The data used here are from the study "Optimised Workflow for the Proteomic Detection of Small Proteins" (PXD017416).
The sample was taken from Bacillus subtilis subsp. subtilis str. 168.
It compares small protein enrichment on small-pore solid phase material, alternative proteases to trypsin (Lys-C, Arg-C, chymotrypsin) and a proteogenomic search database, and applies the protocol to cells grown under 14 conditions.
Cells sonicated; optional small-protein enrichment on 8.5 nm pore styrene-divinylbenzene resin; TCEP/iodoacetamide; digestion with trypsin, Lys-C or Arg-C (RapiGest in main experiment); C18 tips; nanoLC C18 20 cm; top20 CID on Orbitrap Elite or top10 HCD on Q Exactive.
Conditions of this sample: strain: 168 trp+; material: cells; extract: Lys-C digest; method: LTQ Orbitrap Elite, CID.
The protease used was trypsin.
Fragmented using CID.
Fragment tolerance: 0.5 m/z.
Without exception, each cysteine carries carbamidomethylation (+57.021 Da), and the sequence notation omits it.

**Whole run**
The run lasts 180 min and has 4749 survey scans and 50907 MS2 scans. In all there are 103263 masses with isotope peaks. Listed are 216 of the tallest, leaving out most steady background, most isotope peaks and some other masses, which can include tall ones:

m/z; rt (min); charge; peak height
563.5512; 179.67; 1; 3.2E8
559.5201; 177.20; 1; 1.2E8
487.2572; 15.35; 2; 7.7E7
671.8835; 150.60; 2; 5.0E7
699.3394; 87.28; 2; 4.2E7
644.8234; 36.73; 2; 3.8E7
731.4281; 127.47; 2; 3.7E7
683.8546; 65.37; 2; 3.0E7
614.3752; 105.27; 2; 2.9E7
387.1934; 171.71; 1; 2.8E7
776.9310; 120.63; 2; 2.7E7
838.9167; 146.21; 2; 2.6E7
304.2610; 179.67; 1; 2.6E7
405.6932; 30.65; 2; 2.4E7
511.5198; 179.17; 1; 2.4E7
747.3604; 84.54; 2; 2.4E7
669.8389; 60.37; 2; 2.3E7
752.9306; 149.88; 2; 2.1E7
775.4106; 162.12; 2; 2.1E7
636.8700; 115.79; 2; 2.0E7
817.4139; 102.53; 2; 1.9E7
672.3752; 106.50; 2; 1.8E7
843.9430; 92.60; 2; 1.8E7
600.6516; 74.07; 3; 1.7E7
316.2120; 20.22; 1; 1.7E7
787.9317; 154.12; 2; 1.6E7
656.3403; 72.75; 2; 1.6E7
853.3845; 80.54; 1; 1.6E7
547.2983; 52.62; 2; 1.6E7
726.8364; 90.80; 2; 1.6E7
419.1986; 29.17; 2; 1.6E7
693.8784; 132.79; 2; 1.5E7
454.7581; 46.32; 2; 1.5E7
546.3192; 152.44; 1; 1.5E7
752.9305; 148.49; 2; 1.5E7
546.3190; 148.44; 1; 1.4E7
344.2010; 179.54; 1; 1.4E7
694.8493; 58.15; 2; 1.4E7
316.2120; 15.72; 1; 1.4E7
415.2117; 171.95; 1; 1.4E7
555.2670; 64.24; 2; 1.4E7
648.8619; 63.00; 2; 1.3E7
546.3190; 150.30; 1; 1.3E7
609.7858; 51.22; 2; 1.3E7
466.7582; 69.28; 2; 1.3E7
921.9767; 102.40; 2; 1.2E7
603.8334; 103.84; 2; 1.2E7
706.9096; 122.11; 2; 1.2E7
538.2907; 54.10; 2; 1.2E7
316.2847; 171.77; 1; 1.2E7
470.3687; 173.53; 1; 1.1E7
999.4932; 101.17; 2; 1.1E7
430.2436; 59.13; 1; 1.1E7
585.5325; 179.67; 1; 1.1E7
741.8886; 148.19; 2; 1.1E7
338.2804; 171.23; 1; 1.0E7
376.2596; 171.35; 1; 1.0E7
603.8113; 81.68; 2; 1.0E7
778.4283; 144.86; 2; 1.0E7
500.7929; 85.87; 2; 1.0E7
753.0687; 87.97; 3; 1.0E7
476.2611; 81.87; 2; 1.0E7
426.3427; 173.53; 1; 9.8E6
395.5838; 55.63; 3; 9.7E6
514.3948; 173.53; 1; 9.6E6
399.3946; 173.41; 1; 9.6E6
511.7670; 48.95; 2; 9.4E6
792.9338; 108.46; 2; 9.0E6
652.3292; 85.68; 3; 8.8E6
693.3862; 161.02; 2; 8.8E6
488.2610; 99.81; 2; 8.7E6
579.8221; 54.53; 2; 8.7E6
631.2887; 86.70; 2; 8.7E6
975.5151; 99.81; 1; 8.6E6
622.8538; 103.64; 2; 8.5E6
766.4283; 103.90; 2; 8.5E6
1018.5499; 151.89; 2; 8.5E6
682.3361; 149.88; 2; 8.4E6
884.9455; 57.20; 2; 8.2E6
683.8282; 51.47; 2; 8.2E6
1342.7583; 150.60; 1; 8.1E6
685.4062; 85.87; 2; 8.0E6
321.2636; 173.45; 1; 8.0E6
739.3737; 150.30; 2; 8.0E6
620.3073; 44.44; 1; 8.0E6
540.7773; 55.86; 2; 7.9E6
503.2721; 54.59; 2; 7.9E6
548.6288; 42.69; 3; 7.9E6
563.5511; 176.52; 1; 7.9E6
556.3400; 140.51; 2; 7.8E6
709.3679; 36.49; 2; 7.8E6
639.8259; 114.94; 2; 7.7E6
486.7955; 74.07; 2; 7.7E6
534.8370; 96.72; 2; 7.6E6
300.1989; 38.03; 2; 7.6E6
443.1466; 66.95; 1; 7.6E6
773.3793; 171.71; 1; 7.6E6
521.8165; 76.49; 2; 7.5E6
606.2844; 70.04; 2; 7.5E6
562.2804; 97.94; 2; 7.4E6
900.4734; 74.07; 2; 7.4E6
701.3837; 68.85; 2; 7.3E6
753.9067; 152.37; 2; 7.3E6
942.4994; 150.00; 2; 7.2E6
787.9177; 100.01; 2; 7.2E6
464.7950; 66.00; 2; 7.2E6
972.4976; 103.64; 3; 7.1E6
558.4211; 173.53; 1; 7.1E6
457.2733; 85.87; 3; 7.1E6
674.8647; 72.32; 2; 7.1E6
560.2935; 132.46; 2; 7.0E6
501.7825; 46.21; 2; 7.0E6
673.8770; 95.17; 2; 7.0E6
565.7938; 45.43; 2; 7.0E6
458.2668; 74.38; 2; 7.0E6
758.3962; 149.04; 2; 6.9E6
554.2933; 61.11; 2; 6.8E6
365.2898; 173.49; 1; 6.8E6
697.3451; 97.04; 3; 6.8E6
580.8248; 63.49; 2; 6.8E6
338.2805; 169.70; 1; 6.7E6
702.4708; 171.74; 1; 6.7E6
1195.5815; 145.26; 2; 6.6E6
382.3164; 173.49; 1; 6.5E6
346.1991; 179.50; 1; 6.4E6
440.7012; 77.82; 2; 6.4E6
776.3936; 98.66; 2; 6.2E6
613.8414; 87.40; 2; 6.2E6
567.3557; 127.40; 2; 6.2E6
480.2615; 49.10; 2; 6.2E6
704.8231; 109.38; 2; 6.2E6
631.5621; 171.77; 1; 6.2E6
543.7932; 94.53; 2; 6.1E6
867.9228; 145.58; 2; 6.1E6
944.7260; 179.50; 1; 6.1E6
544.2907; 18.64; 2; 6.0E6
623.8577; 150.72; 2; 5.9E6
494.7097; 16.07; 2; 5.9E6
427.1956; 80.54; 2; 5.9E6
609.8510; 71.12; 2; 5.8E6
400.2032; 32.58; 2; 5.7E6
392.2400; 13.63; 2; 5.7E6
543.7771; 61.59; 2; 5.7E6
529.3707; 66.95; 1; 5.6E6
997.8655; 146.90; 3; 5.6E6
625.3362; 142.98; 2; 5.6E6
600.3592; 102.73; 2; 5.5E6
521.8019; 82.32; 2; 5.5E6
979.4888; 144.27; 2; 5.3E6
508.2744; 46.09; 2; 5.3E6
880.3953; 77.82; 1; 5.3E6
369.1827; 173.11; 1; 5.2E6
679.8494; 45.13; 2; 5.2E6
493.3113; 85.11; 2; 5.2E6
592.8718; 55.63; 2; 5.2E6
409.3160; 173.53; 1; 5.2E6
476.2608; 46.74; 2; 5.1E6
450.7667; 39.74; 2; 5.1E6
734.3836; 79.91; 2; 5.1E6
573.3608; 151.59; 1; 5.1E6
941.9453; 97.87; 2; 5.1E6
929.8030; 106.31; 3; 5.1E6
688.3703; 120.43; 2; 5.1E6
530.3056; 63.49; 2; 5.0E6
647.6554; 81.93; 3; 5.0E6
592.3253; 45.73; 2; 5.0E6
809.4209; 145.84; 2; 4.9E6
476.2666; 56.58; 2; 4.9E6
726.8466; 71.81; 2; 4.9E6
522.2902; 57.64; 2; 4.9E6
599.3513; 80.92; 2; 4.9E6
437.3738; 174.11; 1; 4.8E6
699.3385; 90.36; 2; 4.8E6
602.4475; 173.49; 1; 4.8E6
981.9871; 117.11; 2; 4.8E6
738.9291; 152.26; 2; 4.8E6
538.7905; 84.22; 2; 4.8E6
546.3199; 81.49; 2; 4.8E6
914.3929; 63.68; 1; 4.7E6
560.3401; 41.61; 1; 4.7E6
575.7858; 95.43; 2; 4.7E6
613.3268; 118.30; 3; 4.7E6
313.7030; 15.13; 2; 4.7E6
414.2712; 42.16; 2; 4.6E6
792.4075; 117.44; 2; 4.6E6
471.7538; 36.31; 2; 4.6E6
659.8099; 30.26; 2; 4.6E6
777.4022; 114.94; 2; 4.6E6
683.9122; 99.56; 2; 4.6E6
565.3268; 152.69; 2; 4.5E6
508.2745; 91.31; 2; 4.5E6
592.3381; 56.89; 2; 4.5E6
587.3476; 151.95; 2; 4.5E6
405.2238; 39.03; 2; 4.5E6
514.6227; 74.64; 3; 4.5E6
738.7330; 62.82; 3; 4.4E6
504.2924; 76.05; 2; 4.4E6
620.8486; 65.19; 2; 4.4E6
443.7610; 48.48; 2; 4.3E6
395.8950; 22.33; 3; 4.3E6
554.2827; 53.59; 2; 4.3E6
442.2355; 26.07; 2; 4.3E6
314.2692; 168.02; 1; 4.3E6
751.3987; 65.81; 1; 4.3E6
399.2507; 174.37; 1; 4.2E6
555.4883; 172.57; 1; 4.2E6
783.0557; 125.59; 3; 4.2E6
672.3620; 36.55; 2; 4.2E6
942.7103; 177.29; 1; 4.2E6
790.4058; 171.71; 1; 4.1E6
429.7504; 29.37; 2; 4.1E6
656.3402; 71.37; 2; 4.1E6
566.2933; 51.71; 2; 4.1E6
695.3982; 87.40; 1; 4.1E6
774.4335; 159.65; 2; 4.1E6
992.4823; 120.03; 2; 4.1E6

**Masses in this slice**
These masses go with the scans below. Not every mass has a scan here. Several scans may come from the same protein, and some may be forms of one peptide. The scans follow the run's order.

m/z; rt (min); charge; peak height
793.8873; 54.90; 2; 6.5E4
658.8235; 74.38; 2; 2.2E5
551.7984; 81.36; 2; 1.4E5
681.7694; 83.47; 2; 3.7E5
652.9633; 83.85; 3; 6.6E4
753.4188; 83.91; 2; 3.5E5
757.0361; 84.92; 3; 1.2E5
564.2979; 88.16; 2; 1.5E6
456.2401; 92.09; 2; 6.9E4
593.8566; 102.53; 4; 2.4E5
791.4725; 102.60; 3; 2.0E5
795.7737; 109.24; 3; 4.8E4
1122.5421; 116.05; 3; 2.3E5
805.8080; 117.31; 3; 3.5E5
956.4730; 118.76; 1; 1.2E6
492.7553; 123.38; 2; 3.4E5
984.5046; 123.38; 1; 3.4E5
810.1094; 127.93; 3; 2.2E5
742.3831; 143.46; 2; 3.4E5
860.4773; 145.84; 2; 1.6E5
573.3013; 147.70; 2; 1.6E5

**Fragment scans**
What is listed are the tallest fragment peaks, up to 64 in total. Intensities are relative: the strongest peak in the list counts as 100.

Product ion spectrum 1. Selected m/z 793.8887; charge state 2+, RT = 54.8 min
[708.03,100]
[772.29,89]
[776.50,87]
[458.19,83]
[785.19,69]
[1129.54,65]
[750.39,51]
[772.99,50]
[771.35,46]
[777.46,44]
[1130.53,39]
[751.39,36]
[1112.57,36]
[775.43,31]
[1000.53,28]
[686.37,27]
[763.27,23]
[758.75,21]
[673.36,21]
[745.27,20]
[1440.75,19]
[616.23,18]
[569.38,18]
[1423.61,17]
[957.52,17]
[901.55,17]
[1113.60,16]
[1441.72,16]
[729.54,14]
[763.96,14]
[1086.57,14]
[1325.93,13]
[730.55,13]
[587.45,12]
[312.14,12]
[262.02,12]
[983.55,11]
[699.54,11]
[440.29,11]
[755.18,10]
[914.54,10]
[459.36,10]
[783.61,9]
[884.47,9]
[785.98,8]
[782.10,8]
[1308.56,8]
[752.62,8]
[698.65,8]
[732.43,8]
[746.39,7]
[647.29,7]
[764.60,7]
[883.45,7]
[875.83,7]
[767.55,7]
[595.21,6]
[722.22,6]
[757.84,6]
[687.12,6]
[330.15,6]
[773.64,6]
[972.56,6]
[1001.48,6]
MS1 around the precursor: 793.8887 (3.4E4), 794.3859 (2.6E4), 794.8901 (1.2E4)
Marked peaks: nothing assigned
What it could be: no reliable match

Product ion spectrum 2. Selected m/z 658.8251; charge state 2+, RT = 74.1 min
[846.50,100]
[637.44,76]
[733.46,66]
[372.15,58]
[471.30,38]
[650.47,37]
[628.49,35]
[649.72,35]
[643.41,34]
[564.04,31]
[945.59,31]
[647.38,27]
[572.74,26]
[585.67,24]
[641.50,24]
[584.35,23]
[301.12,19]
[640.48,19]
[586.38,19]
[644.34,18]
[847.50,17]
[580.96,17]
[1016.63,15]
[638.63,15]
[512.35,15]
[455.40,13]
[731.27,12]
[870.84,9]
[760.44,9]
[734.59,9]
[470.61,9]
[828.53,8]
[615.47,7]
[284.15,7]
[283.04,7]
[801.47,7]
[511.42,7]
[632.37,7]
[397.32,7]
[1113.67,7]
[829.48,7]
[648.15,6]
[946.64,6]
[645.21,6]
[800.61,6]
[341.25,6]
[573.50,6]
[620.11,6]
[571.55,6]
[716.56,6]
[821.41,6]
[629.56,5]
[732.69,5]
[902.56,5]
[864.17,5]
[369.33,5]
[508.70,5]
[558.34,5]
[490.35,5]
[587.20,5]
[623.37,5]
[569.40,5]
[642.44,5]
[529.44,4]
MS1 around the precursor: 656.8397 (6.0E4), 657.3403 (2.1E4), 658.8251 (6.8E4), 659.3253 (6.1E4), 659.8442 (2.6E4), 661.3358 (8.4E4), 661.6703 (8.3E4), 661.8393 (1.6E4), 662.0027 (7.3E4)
Marked peaks:
mz,ion
341.25,y3
455.40,y4
586.38,y5
733.46,y6
846.50,y7
945.59,y8
1016.63,y9
572.74,y10(2+)
301.12,b2
372.15,b3
471.30,b4
584.35,b5
1113.67,b9
569.40,y5-NH3
828.53,y7-H2O
284.15,b2-NH3
649.72,precursor-H2O(2+)
587.20,y5 M+1
734.59,y6 M+1
847.50,y7 M+1
946.64,y8 M+1
What it could be:
1) (carb)-EQAVLFMNHGK (confidence 90%)
Source protein: scyllo-inositol 2-dehydrogenase (NADP(+)) IolU (iolU, O05265)

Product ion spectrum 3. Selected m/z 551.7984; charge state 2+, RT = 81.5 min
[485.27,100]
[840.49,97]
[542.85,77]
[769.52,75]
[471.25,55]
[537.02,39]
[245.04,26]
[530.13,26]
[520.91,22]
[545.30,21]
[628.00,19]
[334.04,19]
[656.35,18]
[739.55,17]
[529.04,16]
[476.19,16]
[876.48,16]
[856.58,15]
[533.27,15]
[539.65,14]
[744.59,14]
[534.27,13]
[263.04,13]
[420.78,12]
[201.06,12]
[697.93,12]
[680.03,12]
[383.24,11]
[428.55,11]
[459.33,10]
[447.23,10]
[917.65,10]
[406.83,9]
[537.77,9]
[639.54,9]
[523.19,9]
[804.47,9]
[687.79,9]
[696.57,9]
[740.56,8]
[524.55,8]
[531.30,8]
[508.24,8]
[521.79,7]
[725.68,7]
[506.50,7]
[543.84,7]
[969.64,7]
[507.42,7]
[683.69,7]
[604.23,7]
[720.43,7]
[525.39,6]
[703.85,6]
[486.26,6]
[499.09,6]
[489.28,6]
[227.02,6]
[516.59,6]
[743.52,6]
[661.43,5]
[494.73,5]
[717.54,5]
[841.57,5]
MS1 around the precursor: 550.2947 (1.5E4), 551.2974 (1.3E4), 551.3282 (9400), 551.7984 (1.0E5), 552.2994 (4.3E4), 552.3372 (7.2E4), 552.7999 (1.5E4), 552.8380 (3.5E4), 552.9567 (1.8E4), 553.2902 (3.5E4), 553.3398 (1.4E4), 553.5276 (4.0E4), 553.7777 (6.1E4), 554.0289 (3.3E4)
Marked peaks:
mz,ion
263.04,y2
334.04,y3
447.23,y4
720.43,y6
876.48,y7
383.24,b3
656.35,b5
769.52,b6
840.49,b7
420.78,b7(2+)
969.64,b8
485.27,b8(2+)
245.04,y2-H2O
542.85,precursor-H2O(2+)
841.57,b7 M+1
What it could be:
1) LLRSWLAED (confidence 99%)
Source protein: Flagellar M-ring protein (fliF, P23447)

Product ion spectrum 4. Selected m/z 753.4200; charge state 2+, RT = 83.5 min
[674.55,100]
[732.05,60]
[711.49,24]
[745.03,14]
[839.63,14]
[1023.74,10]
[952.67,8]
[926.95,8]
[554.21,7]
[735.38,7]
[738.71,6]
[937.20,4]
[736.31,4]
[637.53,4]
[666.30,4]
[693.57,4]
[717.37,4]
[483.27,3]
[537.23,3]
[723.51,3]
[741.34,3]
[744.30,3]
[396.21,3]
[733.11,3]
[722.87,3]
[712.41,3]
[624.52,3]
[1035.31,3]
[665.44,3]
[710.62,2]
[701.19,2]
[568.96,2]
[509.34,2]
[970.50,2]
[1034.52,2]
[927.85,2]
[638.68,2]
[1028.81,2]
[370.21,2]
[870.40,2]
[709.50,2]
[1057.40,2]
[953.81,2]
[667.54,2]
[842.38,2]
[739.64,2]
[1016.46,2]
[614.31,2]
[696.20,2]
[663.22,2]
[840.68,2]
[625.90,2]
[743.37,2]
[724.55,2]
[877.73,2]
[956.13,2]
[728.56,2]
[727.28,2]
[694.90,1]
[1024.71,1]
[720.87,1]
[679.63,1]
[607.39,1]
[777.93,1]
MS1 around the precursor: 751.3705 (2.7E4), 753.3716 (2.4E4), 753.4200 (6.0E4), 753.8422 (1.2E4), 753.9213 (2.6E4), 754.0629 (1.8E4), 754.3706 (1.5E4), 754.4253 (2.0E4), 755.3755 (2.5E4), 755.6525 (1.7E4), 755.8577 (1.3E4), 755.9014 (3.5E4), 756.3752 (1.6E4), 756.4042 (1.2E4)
Marked peaks:
mz,ion
711.49,y6
839.63,y7
952.67,y8
1023.74,y9
568.96,y10(2+)
674.55,y12(2+)
370.21,b3
483.27,b4
554.21,b5
537.23,b5-NH3
712.41,y6 M+1
840.68,y7 M+1
953.81,y8 M+1
1024.71,y9 M+1
What it could be:
1) (carb)-DPNLAIKPPQLEK (confidence 85%)
2) something else (confidence 15%)
Source protein: Probable 6-phospho-beta-glucosidase (licH, P46320)

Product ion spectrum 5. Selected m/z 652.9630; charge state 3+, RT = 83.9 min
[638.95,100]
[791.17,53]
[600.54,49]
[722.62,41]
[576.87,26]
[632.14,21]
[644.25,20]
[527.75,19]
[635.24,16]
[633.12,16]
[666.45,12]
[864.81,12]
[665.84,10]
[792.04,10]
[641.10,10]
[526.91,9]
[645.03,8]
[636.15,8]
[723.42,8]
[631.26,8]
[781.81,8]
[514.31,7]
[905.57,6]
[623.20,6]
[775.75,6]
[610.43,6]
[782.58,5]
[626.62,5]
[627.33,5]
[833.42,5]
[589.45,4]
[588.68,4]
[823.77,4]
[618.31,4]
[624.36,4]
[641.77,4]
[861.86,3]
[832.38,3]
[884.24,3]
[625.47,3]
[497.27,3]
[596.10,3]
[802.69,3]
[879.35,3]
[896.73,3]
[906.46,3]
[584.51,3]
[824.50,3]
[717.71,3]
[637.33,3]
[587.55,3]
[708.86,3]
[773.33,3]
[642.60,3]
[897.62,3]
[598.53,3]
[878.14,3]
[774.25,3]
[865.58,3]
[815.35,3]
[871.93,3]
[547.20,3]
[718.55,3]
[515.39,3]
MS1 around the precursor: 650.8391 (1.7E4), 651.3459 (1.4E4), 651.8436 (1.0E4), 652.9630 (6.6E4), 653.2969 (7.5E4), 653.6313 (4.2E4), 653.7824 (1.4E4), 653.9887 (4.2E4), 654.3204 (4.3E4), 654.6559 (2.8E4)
Marked peaks:
mz,ion
526.91,y8(2+)
665.84,y10(2+)
722.62,y11(2+)
791.17,y12(2+)
527.75,y12(3+)
864.81,y13(2+)
576.87,y13(3+)
600.54,y14(3+)
514.31,b4
905.57,b7
515.39,b4 M+1
906.46,b7 M+1
What it could be:
1) (carb)-DAFHIYDRDEQETFK (confidence 75%)
2) something else (confidence 25%)
Source protein: Uncharacterized protein YxjI (yxjI, P94352), if the peptide is right

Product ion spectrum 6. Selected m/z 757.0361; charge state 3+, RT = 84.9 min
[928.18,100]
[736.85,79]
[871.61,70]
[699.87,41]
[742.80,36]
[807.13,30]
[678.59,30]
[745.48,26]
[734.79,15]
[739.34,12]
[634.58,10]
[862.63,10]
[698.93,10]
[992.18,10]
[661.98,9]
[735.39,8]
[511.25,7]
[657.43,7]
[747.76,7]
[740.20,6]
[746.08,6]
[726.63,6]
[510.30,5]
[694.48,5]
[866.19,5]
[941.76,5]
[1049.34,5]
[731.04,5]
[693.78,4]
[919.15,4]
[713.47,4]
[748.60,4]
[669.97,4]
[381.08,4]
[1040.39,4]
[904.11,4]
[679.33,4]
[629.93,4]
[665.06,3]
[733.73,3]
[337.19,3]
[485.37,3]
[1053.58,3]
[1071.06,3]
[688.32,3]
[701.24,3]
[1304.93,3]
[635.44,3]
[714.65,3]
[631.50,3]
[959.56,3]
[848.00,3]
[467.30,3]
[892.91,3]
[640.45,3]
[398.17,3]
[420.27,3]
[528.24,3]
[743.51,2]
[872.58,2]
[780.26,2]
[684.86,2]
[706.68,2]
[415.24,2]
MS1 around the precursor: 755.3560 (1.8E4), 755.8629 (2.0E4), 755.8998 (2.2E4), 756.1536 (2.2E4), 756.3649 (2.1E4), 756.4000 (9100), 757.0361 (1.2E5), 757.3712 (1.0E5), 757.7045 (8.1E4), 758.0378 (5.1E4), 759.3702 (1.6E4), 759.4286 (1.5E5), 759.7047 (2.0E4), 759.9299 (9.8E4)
Marked peaks:
mz,ion
420.27,y4
634.58,y11(2+)
698.93,y12(2+)
807.13,y14(2+)
871.61,y15(2+)
928.18,y16(2+)
992.18,y17(2+)
661.98,y17(3+)
699.87,y18(3+)
415.24,b3
528.24,b4
657.43,b5
862.63,y15-H2O(2+)
398.17,b3-NH3
510.30,b4-H2O
511.25,b4-NH3
What it could be:
1) (carb)-ENKLESEENTFERSLTTAK (confidence 80%)
2) something else (confidence 20%)
Source protein: scyllo-inositol 2-dehydrogenase (NADP(+)) IolU (iolU, O05265), if the peptide is right

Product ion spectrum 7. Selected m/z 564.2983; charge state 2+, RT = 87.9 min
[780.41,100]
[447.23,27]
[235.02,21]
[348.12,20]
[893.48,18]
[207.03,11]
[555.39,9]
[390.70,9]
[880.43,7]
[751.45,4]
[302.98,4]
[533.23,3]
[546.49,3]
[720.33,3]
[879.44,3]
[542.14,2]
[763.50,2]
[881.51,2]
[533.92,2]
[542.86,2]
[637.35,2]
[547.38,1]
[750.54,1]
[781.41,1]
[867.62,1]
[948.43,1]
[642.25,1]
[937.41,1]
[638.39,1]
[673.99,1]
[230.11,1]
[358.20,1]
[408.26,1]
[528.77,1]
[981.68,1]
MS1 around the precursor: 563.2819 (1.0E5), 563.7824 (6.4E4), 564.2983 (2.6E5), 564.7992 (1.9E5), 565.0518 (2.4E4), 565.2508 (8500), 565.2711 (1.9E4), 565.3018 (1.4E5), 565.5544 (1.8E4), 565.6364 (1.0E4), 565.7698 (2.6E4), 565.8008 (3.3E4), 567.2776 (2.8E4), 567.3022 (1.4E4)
Marked peaks:
mz,ion
408.26,y3
780.41,y6
390.70,y6(2+)
893.48,y7
447.23,y7(2+)
235.02,b2
348.12,b3
720.33,b6
763.50,y6-NH3
207.03,a2
781.41,y6 M+1
What it could be:
1) AYLPQFFNK (confidence 99%)
Source protein: Probable 6-phospho-beta-glucosidase (licH, P46320)

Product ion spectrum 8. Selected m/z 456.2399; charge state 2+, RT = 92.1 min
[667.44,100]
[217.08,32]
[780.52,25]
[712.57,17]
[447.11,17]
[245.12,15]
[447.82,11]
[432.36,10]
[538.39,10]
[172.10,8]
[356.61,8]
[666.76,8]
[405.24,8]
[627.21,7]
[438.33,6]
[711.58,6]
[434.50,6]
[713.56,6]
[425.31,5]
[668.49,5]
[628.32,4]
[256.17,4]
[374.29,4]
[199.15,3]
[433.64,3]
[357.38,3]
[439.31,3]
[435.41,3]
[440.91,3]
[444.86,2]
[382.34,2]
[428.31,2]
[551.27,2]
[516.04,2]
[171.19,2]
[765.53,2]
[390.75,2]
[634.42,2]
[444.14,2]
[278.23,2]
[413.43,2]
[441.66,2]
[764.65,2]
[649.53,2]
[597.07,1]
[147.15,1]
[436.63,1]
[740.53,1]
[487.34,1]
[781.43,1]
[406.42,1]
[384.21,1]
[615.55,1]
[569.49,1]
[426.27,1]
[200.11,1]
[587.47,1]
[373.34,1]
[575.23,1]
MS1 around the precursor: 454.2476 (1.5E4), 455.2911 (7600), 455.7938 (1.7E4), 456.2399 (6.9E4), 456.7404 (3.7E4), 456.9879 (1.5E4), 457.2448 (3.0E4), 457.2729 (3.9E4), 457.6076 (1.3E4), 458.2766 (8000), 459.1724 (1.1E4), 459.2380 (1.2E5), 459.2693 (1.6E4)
Marked peaks:
mz,ion
425.31,y3
538.39,y4
667.44,y5
780.52,y6
390.75,y6(2+)
245.12,b2
374.29,b3
765.53,b6
217.08,a2
447.11,precursor-H2O(2+)
426.27,y3 M+1
668.49,y5 M+1
781.43,y6 M+1
What it could be:
1) MIELFMK (confidence 99%)
Source protein: Uncharacterized protein YxjI (yxjI, P94352)

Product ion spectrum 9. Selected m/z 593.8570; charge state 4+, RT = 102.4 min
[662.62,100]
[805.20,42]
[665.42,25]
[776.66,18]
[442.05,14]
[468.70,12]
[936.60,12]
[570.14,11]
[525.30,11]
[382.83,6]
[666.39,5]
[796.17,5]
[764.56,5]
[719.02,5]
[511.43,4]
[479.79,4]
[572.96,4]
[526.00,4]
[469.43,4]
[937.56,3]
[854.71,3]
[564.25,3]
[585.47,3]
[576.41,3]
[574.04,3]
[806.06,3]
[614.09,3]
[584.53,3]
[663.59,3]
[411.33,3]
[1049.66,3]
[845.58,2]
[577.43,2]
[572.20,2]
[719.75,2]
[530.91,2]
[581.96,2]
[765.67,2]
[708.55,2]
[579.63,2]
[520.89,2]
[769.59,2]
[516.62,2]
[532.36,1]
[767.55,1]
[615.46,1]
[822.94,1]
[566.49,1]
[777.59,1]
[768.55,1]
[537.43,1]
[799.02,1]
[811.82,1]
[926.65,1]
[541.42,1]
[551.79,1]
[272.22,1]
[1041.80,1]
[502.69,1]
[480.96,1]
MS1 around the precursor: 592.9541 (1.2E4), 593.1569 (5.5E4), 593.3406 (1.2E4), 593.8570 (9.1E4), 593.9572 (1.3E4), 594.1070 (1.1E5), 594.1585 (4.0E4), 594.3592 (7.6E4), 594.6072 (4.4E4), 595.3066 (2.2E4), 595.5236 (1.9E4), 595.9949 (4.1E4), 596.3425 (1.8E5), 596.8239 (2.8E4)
Marked peaks:
mz,ion
662.62,y12(2+)
442.05,y12(3+)
719.02,y13(2+)
776.66,y14(2+)
805.20,y15(2+)
854.71,y16(2+)
570.14,y16(3+)
665.42,b7
764.56,b8
382.83,b8(2+)
411.33,b9(2+)
936.60,b10
468.70,b10(2+)
1049.66,b11
525.30,b11(2+)
796.17,y15-H2O(2+)
845.58,y16-H2O(2+)
576.41,b6-H2O
666.39,b7 M+1
765.67,b8 M+1
937.56,b10 M+1
What it could be:
1) TGPKPIAVGDLPVSVRGLVQQIK (confidence 99%)
Source protein: Probable 6-phospho-beta-glucosidase (licH, P46320)

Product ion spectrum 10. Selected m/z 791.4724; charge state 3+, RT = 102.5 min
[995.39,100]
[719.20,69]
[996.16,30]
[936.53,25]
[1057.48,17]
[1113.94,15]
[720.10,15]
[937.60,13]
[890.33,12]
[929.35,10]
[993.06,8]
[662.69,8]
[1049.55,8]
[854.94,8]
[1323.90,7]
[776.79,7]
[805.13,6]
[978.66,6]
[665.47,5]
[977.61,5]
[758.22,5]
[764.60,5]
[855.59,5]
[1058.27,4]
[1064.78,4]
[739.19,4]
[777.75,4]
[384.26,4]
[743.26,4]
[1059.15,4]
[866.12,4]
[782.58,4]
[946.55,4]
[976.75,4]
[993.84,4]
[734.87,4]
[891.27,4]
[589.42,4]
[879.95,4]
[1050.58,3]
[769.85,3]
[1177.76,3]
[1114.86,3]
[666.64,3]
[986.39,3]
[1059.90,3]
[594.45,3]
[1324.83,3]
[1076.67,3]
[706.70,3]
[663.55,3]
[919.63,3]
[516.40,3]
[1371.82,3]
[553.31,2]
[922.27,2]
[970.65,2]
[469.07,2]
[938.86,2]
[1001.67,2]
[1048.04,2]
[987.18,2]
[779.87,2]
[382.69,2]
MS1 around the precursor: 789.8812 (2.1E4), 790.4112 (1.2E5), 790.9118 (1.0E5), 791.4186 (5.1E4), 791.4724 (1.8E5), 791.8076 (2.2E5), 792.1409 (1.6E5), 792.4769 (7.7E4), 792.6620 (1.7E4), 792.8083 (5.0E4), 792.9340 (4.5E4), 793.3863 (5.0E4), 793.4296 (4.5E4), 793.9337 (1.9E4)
The same neutral mass as scan 9, at another charge and at about the same time. The peaks in common include scan 9's b7, b8, b10, y13(2+) and y15(2+).
Marked peaks:
mz,ion
516.40,y4
1323.90,y12
719.20,y13(2+)
805.13,y15(2+)
890.33,y17(2+)
995.39,y19(2+)
384.26,b4
594.45,b6
665.47,b7
764.60,b8
936.53,b10
929.35,b19(2+)
993.06,b20(2+)
1057.48,b21(2+)
1113.94,b22(2+)
662.69,y12(2+) or b20(3+)
937.60,b10 M+1
1324.83,y12 M+1
What it could be:
1) TGPKPIAVGDLPVSVRGLVQQIK (confidence 99%)
Source protein: Probable 6-phospho-beta-glucosidase (licH, P46320)

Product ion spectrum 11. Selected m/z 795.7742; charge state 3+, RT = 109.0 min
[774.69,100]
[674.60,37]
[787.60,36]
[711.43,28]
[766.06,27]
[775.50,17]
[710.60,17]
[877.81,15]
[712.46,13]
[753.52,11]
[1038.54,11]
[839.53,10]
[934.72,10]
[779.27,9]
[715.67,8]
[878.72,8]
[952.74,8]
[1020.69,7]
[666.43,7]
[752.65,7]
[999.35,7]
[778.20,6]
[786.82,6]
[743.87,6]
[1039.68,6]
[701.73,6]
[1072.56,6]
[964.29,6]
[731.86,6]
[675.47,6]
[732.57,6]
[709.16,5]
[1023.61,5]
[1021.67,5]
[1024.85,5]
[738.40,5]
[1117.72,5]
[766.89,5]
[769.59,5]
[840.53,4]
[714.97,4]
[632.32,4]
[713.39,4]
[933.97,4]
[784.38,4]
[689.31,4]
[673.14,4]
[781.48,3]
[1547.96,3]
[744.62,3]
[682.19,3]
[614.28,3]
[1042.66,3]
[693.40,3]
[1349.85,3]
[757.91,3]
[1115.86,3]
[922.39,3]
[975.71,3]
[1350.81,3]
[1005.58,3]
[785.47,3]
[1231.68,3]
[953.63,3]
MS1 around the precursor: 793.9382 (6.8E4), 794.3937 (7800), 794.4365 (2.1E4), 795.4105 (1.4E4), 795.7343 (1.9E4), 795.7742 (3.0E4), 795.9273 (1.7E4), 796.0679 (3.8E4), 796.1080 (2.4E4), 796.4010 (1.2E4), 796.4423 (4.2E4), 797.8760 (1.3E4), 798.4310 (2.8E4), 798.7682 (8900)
Against scan 4, the neutral mass is about 879.48 Da heavier. The peaks in common include that scan's y6, y7, y8, y9 and y12(2+).
Marked peaks:
mz,ion
711.43,y6
839.53,y7
952.74,y8
1023.61,y9
674.60,y12(2+)
632.32,b5
1038.54,b8
693.40,y6-H2O
1005.58,y9-H2O
877.81,y15(2+) or b15-H2O(2+)
712.46,y6 M+1
840.53,y7 M+1
953.63,y8 M+1
1039.68,b8 M+1
What it could be:
1) ELFELYKDPNLAIKPPQLEK (confidence 99%)
Source protein: Probable 6-phospho-beta-glucosidase (licH, P46320)

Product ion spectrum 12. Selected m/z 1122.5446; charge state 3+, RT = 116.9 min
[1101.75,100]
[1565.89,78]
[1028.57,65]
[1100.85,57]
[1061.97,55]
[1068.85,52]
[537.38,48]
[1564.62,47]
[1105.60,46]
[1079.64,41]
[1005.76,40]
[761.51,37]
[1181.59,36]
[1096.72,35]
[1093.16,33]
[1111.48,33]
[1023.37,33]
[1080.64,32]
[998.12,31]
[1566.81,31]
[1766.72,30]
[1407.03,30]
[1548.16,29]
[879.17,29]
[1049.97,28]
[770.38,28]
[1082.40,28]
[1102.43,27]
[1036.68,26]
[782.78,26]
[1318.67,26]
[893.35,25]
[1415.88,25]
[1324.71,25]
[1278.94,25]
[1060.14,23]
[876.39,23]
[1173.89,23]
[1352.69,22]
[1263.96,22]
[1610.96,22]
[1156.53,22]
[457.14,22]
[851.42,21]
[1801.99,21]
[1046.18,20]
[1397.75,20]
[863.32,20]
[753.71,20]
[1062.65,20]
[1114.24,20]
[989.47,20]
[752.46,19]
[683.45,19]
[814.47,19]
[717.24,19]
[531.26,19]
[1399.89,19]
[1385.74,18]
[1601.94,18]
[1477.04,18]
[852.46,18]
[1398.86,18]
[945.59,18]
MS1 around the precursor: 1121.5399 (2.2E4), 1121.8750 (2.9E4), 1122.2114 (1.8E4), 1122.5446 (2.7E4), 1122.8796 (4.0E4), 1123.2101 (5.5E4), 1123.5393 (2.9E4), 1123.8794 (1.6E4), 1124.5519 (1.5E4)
Marked peaks:
mz,ion
752.46,y6
851.42,y7
1079.64,y9
1352.69,y12
1564.62,y14
537.38,b4
1601.94,b15
1801.99,b17
1062.65,y9-NH3
1399.89,b13-H2O
1318.67,a12
1080.64,y9 M+1
What it could be:
1) (carb)-HDIQPVNTINNGAIASIPDDSAVEVNCVMTK (confidence 40%)
2) something else (confidence 60%)
Source protein: Probable 6-phospho-beta-glucosidase (licH, P46320), if the peptide is right

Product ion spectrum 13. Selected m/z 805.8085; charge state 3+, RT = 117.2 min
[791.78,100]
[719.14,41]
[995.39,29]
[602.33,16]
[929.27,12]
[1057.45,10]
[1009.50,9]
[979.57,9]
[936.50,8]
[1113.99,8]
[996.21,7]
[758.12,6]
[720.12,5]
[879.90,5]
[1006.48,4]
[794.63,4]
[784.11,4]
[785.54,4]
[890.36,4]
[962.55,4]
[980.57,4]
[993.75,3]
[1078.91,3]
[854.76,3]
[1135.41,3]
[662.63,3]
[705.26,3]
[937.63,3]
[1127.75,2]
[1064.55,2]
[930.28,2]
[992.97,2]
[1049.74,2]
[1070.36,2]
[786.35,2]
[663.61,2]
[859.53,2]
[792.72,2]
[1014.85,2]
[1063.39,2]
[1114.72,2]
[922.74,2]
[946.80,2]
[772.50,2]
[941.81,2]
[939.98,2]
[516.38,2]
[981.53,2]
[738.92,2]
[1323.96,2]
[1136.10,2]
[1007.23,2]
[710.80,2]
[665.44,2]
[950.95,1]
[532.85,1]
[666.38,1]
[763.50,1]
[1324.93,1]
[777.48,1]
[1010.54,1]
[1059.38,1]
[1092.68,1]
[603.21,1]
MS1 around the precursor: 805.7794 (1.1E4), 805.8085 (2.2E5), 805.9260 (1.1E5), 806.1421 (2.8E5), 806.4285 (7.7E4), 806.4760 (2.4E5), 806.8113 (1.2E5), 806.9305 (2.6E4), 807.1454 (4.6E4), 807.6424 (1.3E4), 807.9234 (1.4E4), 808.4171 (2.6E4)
Relative to scan 9, this peptide measures about 43.00 Da heavier. Recurring here: scan 9's y12(2+), y13(2+) and y16(2+). Shifted by that mass: scan 9's b10 to 979.57.
Marked peaks:
mz,ion
785.54,y7
1127.75,y10
662.63,y12(2+)
719.14,y13(2+)
854.76,y16(2+)
995.39,y19(2+)
979.57,b10
1014.85,b20(2+)
1078.91,b21(2+)
1135.41,b22(2+)
962.55,b10-NH3
786.35,y7 M+1
980.57,b10 M+1
What it could be:
1) (carb)-TGPKPIAVGDLPVSVRGLVQQIK (confidence 80%)
2) something else (confidence 20%)
Source protein: Probable 6-phospho-beta-glucosidase (licH, P46320), if the peptide is right

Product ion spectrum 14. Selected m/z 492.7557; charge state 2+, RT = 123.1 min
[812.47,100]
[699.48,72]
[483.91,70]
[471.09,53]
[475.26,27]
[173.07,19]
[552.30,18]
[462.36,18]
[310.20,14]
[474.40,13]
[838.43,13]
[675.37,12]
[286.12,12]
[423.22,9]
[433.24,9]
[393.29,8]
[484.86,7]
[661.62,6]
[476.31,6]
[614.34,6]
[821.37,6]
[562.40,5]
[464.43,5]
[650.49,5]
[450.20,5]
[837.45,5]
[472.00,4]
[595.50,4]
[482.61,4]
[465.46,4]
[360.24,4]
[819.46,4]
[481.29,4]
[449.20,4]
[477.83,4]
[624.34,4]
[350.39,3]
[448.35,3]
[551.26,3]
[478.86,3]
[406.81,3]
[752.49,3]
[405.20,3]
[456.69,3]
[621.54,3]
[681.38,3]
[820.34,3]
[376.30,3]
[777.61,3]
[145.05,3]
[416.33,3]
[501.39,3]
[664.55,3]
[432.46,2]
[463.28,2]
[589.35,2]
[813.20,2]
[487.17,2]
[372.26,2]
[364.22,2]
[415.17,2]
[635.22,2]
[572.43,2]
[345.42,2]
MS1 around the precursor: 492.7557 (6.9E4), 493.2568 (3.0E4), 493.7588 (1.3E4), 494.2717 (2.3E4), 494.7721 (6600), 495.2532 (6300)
Marked peaks:
mz,ion
310.20,y2
423.22,y3
552.30,y4
699.48,y5
812.47,y6
173.07,b1
286.12,b2
433.24,b3
562.40,b4
675.37,b5
838.43,b6
681.38,y5-H2O
415.17,b3-H2O
145.05,a1
483.91,precursor-H2O(2+)
What it could be:
1) (carb)-ELFELYK (confidence 90%)
Source protein: Probable 6-phospho-beta-glucosidase (licH, P46320)

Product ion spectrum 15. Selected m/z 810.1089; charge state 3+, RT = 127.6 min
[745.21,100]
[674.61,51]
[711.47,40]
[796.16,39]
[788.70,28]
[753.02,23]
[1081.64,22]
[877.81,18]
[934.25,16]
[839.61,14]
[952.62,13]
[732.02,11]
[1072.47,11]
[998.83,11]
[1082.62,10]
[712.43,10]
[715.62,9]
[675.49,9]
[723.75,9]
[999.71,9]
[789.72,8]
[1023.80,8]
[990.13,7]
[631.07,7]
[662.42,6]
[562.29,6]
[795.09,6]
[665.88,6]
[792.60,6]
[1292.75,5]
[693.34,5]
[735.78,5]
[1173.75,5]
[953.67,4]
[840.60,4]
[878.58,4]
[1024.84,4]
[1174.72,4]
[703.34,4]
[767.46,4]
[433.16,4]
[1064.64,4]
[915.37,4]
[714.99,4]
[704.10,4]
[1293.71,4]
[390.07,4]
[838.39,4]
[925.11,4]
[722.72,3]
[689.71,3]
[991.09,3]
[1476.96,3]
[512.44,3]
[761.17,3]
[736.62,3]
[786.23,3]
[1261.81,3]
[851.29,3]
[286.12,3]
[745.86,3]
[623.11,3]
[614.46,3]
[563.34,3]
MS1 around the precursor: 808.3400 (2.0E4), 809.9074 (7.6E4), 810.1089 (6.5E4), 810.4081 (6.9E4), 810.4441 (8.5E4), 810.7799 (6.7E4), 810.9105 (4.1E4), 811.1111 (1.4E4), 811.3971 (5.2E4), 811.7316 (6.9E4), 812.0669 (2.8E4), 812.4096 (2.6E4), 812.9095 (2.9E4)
Against scan 11, this peptide measures about 43.00 Da heavier. Recurring here: that scan's y6, y7, y8, y9 and y12(2+). Shifted by that mass: scan 11's b8 to 1081.64.
Marked peaks:
mz,ion
614.46,y5
711.47,y6
839.61,y7
952.62,y8
1023.80,y9
512.44,y9(2+)
674.61,y12(2+)
732.02,y13(2+)
796.16,y14(2+)
877.81,y15(2+)
934.25,y16(2+)
998.83,y17(2+)
1072.47,y18(2+)
753.02,y19(3+)
286.12,b2
433.16,b3
562.29,b4
838.39,b6
1081.64,b8
1292.75,b10
1476.96,b12
925.11,y16-H2O(2+)
1064.64,b8-NH3
563.34,b4 M+1
712.43,y6 M+1
840.60,y7 M+1
953.67,y8 M+1
1024.84,y9 M+1
1082.62,b8 M+1
1293.71,b10 M+1
What it could be:
1) (carb)-ELFELYKDPNLAIKPPQLEK (confidence 85%)
2) something else (confidence 15%)
Source protein: Probable 6-phospho-beta-glucosidase (licH, P46320)

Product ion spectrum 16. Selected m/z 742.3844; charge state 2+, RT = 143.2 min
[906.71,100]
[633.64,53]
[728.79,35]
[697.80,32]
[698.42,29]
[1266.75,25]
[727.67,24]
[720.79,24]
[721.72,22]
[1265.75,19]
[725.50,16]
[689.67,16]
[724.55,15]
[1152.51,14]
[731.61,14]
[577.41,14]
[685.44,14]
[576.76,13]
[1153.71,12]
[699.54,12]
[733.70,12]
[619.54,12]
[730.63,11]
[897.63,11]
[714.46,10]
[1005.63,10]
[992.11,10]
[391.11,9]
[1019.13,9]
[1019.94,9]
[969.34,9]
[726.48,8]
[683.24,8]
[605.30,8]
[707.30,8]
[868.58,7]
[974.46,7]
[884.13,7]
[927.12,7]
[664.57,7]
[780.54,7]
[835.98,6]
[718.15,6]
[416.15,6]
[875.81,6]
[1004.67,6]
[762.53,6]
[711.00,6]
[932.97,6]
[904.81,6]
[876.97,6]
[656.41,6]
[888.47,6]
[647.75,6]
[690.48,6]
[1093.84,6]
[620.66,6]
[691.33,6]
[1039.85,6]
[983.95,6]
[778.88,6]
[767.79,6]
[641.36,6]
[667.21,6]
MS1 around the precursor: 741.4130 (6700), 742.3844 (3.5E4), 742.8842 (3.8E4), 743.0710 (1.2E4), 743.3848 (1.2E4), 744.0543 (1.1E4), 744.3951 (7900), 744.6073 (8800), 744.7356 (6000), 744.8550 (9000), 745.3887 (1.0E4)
Marked peaks:
mz,ion
868.58,y7
685.44,y11(2+)
391.11,b3
1152.51,b9
1265.75,b10
633.64,b10(2+)
697.80,b11(2+)
733.70,precursor-H2O(2+)
1153.71,b9 M+1
What it could be:
1) (carb)-AYLPQFFNKIEA (confidence 85%)
2) something else (confidence 15%)
Source protein: Probable 6-phospho-beta-glucosidase (licH, P46320)

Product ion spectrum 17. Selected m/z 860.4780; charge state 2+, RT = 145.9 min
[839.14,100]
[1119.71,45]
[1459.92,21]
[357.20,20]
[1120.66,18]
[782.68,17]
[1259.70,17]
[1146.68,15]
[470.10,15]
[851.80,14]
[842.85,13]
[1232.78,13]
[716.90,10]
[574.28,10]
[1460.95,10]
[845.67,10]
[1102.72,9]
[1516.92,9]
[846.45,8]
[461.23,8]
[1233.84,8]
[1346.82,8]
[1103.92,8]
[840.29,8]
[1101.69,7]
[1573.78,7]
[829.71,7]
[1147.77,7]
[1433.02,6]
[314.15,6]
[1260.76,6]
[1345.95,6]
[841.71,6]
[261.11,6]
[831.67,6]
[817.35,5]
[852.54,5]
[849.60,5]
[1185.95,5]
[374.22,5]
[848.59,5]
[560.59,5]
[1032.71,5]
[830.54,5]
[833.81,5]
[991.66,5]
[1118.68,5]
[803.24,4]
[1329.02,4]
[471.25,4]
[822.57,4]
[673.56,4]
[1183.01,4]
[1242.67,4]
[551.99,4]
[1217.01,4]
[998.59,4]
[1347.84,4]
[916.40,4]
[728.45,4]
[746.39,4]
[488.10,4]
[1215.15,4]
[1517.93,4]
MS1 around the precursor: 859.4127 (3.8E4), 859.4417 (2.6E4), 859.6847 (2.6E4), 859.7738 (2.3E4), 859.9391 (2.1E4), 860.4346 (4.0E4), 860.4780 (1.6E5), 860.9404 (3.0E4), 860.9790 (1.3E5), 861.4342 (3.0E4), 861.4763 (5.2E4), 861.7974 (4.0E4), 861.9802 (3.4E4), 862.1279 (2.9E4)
Marked peaks:
mz,ion
261.11,y3
374.22,y4
461.23,y5
1119.71,y10
560.59,y10(2+)
1232.78,y11
1345.95,y12
673.56,y12(2+)
1433.02,y13
716.90,y13(2+)
782.68,y14(2+)
1146.68,b9
1259.70,b10
1346.82,b11
1459.92,b12
1516.92,b13
1573.78,b14
848.59,y8-H2O
849.60,y8-NH3
1101.69,y10-H2O
1102.72,y10-NH3
357.20,b3-H2O
1242.67,b10-NH3
1118.68,a9
574.28,y6 or b9(2+)
851.80,precursor-H2O(2+)
1103.92,y10-NH3 M+1
1120.66,y10 M+1
1147.77,b9 M+1
1233.84,y11 M+1
1260.76,b10 M+1
1347.84,b11 M+1
1460.95,b12 M+1
1517.93,b13 M+1
What it could be:
1) (carb)-LMSLLPRYEISIGGK (confidence 80%)
2) something else (confidence 20%)
Source protein: Uncharacterized protein YxjI (yxjI, P94352), if the peptide is right

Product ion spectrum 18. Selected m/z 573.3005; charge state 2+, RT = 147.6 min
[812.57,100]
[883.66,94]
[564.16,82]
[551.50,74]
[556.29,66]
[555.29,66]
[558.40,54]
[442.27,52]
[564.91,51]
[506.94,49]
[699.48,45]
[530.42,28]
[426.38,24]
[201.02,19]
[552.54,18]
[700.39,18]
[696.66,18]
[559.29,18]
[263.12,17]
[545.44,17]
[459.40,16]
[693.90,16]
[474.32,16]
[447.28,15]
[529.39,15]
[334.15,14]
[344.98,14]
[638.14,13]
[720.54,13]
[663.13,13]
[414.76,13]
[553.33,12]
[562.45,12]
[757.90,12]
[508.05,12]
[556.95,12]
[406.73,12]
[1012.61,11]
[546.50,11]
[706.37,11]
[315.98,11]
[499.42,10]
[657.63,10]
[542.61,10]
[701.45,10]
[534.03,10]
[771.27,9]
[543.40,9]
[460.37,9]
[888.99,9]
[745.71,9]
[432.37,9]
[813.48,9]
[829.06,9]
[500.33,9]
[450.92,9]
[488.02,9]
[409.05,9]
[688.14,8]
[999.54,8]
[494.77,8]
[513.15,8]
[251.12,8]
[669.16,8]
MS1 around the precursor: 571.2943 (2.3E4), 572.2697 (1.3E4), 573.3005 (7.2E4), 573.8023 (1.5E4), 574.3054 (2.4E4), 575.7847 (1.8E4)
Relative to scan 3, this peptide measures about 43.00 Da heavier. Shared peaks include scan 3's y2, y3, y4 and y6. Moved by the same mass, divided by the ion's charge: that scan's b3 to 426.38, b5 to 699.48, b6 to 812.57, b7 to 883.66, b7(2+) to 442.27.
Marked peaks:
mz,ion
263.12,y2
334.15,y3
447.28,y4
720.54,y6
426.38,b3
699.48,b5
812.57,b6
883.66,b7
442.27,b7(2+)
1012.61,b8
506.94,b8(2+)
564.16,precursor-H2O(2+)
700.39,b5 M+1
813.48,b6 M+1
What it could be:
1) (carb)-LLRSWLAED (confidence 85%)
2) something else (confidence 15%)
Source protein: Flagellar M-ring protein (fliF, P23447)

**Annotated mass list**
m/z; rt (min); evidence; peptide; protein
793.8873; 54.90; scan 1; unassigned; -
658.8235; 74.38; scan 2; (carb)-EQAVLFMNHGK; iolU
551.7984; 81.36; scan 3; LLRSWLAED; fliF
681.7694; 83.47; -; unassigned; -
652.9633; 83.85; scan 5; (carb)-DAFHIYDRDEQETFK (uncertain); yxjI, if the peptide is right
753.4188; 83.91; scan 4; (carb)-DPNLAIKPPQLEK; licH
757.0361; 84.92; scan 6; (carb)-ENKLESEENTFERSLTTAK (uncertain); iolU, if the peptide is right
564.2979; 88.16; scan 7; AYLPQFFNK; licH
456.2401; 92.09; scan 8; MIELFMK; yxjI
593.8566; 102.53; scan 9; TGPKPIAVGDLPVSVRGLVQQIK; licH
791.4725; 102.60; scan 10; TGPKPIAVGDLPVSVRGLVQQIK; licH
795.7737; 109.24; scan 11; ELFELYKDPNLAIKPPQLEK; licH
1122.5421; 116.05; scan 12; (carb)-HDIQPVNTINNGAIASIPDDSAVEVNCVMTK (only a guess); licH, if the peptide is right
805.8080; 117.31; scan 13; (carb)-TGPKPIAVGDLPVSVRGLVQQIK (uncertain); licH, if the peptide is right
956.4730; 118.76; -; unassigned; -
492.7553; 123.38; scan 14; (carb)-ELFELYK; licH
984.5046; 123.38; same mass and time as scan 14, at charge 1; (carb)-ELFELYK; licH
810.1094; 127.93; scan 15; (carb)-ELFELYKDPNLAIKPPQLEK; licH
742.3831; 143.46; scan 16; (carb)-AYLPQFFNKIEA; licH
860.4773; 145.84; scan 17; (carb)-LMSLLPRYEISIGGK (uncertain); yxjI, if the peptide is right
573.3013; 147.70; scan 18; (carb)-LLRSWLAED; fliF

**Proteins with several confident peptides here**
- Scans 4, 7, 9, 10, 11, 14, 15 and 16: 6 peptides of Probable 6-phospho-beta-glucosidase (licH, P46320). These scans cover residues 290-309, 362-384 and 431-442 of its 442 residues. Scans 12 and 13 may belong here too.